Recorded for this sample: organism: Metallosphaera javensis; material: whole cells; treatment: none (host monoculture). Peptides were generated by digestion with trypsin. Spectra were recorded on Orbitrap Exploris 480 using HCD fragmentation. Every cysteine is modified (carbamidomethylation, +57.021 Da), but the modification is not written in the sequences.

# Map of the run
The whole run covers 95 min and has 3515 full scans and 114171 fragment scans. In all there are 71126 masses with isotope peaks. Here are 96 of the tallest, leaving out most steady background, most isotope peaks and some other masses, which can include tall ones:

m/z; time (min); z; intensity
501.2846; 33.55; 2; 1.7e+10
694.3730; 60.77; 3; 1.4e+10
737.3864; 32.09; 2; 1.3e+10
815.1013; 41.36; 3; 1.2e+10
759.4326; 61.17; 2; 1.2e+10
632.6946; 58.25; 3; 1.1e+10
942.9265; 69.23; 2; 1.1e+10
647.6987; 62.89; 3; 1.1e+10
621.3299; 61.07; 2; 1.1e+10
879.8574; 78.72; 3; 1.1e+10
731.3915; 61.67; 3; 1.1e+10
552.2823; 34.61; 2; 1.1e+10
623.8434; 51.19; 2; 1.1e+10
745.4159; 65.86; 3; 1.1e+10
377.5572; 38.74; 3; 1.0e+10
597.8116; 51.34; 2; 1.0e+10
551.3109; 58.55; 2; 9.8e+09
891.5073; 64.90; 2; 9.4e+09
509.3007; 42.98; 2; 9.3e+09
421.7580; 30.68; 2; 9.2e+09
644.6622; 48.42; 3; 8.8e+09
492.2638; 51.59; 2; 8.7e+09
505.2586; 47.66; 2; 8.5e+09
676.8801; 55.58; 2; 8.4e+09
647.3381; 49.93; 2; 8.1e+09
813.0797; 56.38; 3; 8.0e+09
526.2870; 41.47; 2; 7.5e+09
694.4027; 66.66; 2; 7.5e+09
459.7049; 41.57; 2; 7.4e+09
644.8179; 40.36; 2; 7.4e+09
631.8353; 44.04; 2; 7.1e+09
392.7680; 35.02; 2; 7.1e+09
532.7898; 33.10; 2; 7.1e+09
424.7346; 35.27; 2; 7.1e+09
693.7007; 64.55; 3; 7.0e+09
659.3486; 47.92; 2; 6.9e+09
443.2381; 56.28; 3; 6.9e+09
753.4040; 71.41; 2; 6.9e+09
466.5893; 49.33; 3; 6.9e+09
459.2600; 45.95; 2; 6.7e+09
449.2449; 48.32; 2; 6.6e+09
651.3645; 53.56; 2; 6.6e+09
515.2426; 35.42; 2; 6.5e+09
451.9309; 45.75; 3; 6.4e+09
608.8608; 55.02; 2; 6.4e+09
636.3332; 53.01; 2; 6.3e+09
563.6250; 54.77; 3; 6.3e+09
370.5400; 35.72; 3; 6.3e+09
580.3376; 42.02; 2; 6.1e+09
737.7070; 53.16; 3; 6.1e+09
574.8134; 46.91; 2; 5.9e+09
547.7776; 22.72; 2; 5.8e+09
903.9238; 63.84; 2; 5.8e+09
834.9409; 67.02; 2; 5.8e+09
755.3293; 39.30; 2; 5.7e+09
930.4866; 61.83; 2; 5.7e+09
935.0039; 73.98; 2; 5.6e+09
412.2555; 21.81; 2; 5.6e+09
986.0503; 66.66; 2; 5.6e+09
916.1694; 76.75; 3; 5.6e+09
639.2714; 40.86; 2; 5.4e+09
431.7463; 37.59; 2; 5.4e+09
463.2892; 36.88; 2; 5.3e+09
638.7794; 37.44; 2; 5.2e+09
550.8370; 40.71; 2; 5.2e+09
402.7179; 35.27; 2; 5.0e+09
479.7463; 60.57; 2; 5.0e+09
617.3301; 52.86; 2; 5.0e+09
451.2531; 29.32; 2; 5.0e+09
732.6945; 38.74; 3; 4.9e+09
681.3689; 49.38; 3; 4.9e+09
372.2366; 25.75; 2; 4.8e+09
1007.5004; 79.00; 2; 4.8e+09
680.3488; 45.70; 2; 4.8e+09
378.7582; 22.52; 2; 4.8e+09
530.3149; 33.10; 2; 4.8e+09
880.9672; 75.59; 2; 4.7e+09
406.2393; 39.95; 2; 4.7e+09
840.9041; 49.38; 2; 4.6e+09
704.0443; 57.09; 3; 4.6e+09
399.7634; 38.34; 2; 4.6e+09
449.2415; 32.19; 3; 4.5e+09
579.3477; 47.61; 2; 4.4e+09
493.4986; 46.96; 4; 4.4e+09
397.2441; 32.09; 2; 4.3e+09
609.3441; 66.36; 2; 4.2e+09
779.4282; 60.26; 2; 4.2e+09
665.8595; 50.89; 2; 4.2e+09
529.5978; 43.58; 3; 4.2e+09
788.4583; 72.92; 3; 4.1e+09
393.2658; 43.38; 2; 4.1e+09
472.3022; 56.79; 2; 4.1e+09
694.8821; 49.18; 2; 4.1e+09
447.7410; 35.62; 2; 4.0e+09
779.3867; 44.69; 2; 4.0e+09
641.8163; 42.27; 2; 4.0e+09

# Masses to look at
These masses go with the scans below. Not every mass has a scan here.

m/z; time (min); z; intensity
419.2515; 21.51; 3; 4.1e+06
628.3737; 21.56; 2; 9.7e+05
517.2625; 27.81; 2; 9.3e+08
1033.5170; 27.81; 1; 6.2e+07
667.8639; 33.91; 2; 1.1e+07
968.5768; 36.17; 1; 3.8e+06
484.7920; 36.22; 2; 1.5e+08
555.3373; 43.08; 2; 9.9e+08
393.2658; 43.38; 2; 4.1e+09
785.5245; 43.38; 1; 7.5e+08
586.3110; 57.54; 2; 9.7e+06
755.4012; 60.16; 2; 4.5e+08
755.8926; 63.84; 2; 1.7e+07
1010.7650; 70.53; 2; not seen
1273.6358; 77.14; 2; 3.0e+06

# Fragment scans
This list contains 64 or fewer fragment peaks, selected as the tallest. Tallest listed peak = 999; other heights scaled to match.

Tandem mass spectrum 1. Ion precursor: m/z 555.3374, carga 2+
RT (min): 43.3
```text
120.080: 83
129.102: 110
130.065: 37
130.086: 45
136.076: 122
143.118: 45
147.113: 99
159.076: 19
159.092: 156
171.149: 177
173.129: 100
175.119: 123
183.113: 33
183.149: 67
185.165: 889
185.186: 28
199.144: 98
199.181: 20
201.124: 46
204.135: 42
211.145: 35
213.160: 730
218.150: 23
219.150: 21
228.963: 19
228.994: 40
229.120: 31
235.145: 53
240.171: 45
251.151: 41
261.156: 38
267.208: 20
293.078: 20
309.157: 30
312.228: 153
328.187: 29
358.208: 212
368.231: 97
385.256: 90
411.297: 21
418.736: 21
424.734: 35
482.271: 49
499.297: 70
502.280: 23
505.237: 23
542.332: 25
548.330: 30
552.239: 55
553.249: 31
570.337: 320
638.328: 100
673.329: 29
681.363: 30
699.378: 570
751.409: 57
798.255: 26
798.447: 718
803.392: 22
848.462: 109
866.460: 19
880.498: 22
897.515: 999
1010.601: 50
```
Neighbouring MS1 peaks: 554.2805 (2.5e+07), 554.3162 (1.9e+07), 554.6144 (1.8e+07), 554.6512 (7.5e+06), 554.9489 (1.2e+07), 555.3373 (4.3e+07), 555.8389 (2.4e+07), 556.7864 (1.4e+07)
Marked peaks: 175.119 (y1) | 385.256 (y3) | 499.297 (y4) | 570.337 (y5) | 699.378 (y6) | 798.447 (y7) | 897.515 (y8) | 1010.601 (y9) | 213.160 (b2) | 312.228 (b3) | 411.297 (b4) | 368.231 (y3-NH3) | 482.271 (y4-NH3) | 681.363 (y6-H2O) | 185.165 (a2) | 171.149 (VV-CO internal) | 183.149 (PL-CO internal) | 199.144 (VV internal) | 201.124 (VE-CO internal) | 211.145 (PL internal) | 229.120 (VE internal) | 328.187 (VVE internal)
Suggested sequence: VIVVEANPLR (firm, 99%)

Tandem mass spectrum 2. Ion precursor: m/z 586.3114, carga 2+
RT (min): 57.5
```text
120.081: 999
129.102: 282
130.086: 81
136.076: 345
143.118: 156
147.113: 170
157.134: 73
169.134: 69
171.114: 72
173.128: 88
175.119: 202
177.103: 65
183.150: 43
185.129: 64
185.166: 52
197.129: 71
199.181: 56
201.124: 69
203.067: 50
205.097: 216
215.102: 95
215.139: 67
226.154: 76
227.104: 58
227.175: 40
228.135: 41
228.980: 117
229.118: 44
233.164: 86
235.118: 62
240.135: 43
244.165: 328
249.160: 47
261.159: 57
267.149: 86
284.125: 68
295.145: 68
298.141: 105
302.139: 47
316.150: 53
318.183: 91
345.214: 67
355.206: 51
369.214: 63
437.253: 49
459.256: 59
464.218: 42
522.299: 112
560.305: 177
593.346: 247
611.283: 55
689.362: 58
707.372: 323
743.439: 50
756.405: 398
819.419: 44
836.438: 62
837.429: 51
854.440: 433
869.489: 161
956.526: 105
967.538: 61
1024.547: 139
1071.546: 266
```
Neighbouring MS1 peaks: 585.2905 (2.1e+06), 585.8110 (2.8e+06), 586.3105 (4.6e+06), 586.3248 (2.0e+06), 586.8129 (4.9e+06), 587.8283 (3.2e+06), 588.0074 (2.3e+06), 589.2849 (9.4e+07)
Marked peaks: 147.113 (y1) | 244.165 (y2) | 345.214 (y3) | 459.256 (y4) | 560.305 (y5) | 707.372 (y6) | 854.440 (y7) | 1024.547 (y9) | 205.097 (b2) | 318.183 (b3) | 129.102 (y1-H2O) | 130.086 (y1-NH3) | 226.154 (y2-H2O) | 689.362 (y6-H2O) | 836.438 (y7-H2O) | 177.103 (a2) | 143.118 (GI-CO internal) | 171.114 (GI internal) | 233.164 (IF-CO internal) | 261.159 (IF internal) | 267.149 (FF-CO internal) | 295.145 (FF internal) | 464.218 (FTNT internal) | 120.081 (immonium F)
Suggested sequence: FGIFFTNTPK (firm, 99%)

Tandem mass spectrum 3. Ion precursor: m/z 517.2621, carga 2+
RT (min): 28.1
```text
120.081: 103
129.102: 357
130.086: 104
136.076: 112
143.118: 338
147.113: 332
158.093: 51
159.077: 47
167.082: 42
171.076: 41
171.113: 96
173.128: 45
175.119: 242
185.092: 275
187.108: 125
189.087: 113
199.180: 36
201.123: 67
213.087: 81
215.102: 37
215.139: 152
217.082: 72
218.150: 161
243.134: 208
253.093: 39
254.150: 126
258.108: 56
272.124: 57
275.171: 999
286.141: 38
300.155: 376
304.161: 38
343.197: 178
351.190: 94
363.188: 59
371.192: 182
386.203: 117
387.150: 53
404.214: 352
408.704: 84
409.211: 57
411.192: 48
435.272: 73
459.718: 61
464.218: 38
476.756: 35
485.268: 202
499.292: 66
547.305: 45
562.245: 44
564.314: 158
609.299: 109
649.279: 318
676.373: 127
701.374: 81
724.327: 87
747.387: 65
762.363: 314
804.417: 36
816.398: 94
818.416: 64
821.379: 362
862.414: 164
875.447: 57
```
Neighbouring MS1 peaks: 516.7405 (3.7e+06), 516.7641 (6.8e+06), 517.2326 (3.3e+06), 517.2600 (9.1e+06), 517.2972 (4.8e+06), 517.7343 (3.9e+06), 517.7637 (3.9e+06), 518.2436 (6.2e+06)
Marked peaks: 175.119 (y1) | 304.161 (y2) | 562.245 (y4) | 649.279 (y5) | 762.363 (y6) | 875.447 (y7) | 159.077 (b2) | 158.093 (y1-NH3) | 254.150 (b3-H2O)
Suggested sequence: ASILSEEER (good, 90%)
Another precursor seems to contribute: AVDAEALTDK/2 at m/z 516.76, with 147.113 (y1) | 171.113 (b2) | 286.141 (b3) | 363.188 (y3) | 547.305 (y5) | 747.387 (y7) | 862.414 (y8)

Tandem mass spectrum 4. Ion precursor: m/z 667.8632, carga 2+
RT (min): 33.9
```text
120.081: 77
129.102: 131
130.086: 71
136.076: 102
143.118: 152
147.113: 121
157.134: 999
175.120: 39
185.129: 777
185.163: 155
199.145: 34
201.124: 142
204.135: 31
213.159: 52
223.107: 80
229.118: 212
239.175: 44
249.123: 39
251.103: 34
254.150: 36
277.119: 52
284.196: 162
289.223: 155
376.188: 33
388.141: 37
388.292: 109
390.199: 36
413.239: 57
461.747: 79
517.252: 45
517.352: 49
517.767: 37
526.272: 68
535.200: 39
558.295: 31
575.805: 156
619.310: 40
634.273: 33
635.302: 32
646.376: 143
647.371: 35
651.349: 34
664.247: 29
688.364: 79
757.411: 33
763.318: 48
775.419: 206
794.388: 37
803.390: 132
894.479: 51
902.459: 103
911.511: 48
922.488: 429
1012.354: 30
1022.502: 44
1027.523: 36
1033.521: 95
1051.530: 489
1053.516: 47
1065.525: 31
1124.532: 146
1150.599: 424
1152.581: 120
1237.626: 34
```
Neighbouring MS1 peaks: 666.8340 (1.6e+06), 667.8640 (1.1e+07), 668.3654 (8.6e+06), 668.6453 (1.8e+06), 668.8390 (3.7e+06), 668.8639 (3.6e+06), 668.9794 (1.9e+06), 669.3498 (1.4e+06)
Marked peaks: -
Suggested sequence: none found

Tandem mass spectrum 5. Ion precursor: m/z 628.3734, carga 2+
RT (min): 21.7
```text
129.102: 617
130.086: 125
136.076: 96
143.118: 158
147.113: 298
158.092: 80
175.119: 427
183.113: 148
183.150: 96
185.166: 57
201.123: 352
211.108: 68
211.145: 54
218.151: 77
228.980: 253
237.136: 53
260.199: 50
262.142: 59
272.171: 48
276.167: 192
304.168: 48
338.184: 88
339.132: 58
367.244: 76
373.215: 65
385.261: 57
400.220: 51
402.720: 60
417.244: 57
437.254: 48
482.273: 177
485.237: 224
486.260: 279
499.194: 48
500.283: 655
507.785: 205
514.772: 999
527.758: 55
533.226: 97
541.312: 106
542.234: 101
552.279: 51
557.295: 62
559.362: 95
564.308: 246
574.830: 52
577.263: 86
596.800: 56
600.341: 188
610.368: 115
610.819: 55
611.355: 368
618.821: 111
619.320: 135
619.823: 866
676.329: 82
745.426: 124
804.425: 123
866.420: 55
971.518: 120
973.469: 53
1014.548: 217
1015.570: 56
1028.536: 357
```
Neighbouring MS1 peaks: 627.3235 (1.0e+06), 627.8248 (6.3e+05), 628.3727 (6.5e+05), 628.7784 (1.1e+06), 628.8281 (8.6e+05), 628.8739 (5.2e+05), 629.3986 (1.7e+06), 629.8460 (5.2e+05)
Marked peaks: 175.119 (y1) | 276.167 (y2) | 577.263 (y5) | 676.329 (y6) | 804.425 (y7) | 402.720 (y7^2) | 1014.548 (y9) | 507.785 (y9^2) | 541.312 (b10^2) | 158.092 (y1-NH3) | 482.273 (b9-NH3^2)
Suggested sequence: KIPLKVEGDTR (firm, 98%)

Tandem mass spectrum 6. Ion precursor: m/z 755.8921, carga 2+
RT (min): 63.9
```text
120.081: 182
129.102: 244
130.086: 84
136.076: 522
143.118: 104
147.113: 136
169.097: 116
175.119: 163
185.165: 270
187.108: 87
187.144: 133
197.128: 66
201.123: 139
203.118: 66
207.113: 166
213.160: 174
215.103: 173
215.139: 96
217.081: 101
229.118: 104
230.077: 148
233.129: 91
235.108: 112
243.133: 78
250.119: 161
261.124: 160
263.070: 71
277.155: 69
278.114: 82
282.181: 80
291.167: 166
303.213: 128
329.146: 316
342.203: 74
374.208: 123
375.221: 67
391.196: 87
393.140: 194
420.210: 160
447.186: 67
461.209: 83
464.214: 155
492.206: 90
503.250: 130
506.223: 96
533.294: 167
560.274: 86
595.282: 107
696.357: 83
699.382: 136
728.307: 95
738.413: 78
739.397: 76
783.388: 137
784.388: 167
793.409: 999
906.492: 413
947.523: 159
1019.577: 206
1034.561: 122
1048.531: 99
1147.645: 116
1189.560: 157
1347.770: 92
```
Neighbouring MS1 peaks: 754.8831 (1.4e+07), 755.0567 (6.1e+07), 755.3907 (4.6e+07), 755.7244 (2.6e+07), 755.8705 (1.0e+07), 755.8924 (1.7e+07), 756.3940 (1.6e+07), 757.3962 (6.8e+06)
Marked peaks: 147.113 (y1) | 291.167 (y3) | 420.210 (y4) | 533.294 (y5) | 696.357 (y6) | 793.409 (y7) | 906.492 (y8) | 1019.577 (y9) | 215.103 (b2) | 329.146 (b3) | 492.206 (b4) | 129.102 (y1-H2O) | 130.086 (y1-NH3) | 187.108 (a2) | 464.214 (a4) | 374.208 (LPY internal) | 391.196 (NYL internal) | 393.140 (N[+0.9840]NY internal) | 503.250 (PYLE internal) | 506.223 (N[+0.9840]NYL internal) | 136.076 (immonium Y)
Suggested sequence: VN[+0.9840]NYLLPYLESGK (firm, 98%)

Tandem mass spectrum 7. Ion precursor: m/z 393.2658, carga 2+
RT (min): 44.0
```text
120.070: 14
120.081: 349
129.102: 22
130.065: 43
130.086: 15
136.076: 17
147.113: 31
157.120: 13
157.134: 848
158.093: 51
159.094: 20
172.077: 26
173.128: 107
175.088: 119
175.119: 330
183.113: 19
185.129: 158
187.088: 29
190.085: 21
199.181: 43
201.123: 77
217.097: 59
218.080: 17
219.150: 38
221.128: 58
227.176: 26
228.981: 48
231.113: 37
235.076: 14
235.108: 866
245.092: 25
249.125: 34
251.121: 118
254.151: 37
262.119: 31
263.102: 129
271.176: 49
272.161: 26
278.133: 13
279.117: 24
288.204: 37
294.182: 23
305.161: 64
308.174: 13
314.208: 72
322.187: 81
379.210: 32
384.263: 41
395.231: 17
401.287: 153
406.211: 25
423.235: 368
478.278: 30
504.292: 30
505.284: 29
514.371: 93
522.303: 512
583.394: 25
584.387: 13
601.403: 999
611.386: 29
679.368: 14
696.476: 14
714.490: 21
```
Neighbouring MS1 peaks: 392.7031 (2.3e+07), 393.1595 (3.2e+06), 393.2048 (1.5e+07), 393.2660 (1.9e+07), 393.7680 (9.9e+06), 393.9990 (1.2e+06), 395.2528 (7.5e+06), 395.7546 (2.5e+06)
Marked peaks: 175.119 (y1) | 288.204 (y2) | 401.287 (y3) | 514.371 (y4) | 601.403 (y5) | 714.490 (y6) | 185.129 (b2) | 272.161 (b3) | 158.093 (y1-NH3) | 271.176 (y2-NH3) | 583.394 (y5-H2O) | 696.476 (y6-H2O) | 254.151 (b3-H2O) | 157.134 (a2) | 384.263 (parent-H2O^2) | 173.128 (IS-CO internal) | 183.113 (IS-H2O internal) | 199.181 (IL-CO internal) | 201.123 (IS internal) | 227.176 (IL internal) | 314.208 (ISI internal)
Suggested sequence: AISILIR (firm, 99%)

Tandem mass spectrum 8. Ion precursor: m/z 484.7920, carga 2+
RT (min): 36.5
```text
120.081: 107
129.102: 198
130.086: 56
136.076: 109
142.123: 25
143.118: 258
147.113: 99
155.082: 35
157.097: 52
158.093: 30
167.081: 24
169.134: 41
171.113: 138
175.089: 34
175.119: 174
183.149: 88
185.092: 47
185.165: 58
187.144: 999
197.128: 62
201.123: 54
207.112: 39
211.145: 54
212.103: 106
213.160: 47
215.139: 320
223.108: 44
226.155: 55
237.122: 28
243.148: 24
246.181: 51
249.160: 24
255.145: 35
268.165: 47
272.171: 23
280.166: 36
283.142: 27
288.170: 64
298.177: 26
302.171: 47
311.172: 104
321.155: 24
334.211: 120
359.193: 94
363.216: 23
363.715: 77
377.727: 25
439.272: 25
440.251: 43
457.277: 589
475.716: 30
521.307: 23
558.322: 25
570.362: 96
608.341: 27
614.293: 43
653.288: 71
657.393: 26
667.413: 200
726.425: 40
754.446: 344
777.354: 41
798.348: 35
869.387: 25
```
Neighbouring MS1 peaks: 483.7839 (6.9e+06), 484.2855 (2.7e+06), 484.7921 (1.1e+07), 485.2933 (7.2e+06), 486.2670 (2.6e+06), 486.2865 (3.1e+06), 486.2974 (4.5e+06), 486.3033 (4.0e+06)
Marked peaks: 147.113 (y1) | 246.181 (y2) | 457.277 (y4) | 570.362 (y5) | 667.413 (y6) | 334.211 (y6^2) | 754.446 (y7) | 377.727 (y7^2) | 215.139 (b2) | 302.171 (b3) | 129.102 (y1-H2O) | 130.086 (y1-NH3) | 440.251 (y4-NH3) | 197.128 (b2-H2O) | 187.144 (a2) | 157.097 (SP-CO internal) | 167.081 (SP-H2O internal) | 183.149 (PL-CO internal) | 185.092 (SP internal) | 201.123 (LS internal) | 211.145 (PL internal) | 212.103 (PN internal) | 280.166 (LSP-H2O internal) | 298.177 (LSP internal) | 311.172 (PNV internal) | 521.307 (PLPNV internal)
Suggested sequence: TLSPLPNVK (good, 95%)

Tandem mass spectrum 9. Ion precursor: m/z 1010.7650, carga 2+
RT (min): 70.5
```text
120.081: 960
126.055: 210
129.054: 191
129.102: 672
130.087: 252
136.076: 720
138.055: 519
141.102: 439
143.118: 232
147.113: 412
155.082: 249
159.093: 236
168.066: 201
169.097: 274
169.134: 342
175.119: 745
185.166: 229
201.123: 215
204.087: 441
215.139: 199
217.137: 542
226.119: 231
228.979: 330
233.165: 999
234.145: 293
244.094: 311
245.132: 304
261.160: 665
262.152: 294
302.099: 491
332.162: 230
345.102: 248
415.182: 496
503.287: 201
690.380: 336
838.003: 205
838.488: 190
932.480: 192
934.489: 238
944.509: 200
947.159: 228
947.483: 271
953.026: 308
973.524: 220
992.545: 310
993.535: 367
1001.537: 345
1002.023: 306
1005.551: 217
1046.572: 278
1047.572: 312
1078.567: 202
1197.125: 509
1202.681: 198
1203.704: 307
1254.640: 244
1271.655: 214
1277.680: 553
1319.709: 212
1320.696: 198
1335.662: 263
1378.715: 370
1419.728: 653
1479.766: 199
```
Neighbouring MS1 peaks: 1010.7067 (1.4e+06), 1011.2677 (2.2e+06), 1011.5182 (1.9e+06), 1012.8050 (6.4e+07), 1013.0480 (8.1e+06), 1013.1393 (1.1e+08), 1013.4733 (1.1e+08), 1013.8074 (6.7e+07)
Marked peaks: -
Suggested sequence: unassigned

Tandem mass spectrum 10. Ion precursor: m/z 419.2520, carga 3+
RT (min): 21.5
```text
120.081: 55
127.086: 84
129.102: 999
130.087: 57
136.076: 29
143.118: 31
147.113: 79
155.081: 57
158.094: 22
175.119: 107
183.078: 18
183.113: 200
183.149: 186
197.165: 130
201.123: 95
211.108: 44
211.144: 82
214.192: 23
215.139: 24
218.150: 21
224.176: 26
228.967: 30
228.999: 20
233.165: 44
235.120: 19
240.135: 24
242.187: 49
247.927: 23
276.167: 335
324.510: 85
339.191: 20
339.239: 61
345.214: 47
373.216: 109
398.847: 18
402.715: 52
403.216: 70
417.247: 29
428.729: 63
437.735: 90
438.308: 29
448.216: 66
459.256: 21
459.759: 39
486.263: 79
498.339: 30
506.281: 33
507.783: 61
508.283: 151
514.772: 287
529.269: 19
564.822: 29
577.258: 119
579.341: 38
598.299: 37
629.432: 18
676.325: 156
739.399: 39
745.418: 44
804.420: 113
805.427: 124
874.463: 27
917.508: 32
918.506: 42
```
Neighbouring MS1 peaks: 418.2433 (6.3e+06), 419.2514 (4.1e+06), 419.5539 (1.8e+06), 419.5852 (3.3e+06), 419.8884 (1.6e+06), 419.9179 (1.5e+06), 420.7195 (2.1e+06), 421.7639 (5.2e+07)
The same neutral mass as scan 5, at another charge and at about the same time. The peaks in common include scan 5's y1, y2, y5, y6, y7, y7^2 and y9^2.
Marked peaks: 175.119 (y1) | 276.167 (y2) | 448.216 (y4) | 577.258 (y5) | 676.325 (y6) | 804.420 (y7) | 402.715 (y7^2) | 917.508 (y8) | 459.256 (y8^2) | 507.783 (y9^2) | 242.187 (b2) | 339.239 (b3) | 158.094 (y1-NH3) | 224.176 (b2-H2O) | 218.150 (b4-NH3^2) | 214.192 (a2) | 438.308 (PLKV internal)
Suggested sequence: KIPLKVEGDTR (firm, 99%)

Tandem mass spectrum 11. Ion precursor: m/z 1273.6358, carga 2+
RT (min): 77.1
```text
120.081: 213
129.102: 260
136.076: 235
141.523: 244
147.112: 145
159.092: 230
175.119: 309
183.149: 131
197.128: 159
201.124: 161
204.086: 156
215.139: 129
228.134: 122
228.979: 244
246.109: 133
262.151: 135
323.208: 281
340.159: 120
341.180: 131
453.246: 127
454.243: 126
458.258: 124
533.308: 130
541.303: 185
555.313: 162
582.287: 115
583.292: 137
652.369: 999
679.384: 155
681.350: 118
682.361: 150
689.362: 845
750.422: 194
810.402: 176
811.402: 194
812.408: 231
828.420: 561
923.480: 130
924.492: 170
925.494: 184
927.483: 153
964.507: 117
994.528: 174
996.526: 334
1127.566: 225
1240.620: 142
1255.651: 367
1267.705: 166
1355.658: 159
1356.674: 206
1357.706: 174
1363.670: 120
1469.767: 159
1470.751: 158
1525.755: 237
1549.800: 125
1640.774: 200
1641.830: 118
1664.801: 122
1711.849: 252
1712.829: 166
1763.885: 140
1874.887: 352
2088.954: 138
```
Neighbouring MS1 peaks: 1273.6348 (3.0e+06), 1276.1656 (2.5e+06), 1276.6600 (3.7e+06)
Marked peaks: -
Suggested sequence: no peptide assigned

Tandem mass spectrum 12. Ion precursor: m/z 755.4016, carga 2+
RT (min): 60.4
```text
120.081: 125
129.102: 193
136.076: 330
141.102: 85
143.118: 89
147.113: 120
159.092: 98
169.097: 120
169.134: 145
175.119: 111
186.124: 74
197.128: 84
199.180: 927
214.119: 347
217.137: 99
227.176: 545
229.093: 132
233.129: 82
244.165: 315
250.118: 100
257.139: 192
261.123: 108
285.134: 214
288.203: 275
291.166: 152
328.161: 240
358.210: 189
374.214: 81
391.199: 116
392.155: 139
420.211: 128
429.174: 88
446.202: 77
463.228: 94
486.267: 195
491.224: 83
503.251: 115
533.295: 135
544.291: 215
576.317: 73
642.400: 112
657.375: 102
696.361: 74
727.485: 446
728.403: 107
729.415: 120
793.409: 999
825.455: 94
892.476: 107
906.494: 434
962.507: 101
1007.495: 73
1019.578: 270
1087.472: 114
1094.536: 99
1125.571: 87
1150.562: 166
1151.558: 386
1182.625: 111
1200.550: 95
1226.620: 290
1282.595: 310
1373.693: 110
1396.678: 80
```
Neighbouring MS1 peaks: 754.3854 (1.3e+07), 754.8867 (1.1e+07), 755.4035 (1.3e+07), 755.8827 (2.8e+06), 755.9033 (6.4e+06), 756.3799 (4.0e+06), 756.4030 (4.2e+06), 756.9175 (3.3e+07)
Compared with scan 6, this peptide measures about 0.98 Da lighter. Recurring here: that scan's y1, y3, y4, y5, y6, y7, y8 and y9. Moved by the same mass: that scan's b2 to 214.119, b3 to 328.161, b4 to 491.224.
Marked peaks: 147.113 (y1) | 291.166 (y3) | 420.211 (y4) | 533.295 (y5) | 696.361 (y6) | 793.409 (y7) | 906.494 (y8) | 1019.578 (y9) | 214.119 (b2) | 328.161 (b3) | 491.224 (b4) | 129.102 (y1-H2O) | 186.124 (a2) | 463.228 (a4) | 391.199 (NYL internal) | 392.155 (NNY internal) | 503.251 (PYLE internal) | 136.076 (immonium Y)
Suggested sequence: VNNYLLPYLESGK (firm, 99%)
Another precursor seems to contribute: HFTYWYPLDLR/2 at m/z 755.88, with 175.119 (y1) | 285.134 (b2) | 288.203 (y2) | 962.507 (y7) | 1125.571 (y8) | 1226.620 (y9) | 1373.693 (y10)

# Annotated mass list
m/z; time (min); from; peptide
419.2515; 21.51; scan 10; KIPLKVEGDTR
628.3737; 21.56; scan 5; KIPLKVEGDTR
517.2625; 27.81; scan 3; ASILSEEER
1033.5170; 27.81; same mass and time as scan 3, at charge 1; ASILSEEER
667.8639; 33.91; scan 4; unassigned
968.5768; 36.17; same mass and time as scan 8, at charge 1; TLSPLPNVK
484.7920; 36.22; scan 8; TLSPLPNVK
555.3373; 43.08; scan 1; VIVVEANPLR
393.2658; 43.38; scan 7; AISILIR
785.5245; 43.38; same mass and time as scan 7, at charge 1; AISILIR
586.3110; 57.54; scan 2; FGIFFTNTPK
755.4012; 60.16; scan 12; VNNYLLPYLESGK
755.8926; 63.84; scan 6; VN[+0.9840]NYLLPYLESGK
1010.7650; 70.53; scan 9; unassigned
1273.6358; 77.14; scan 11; unassigned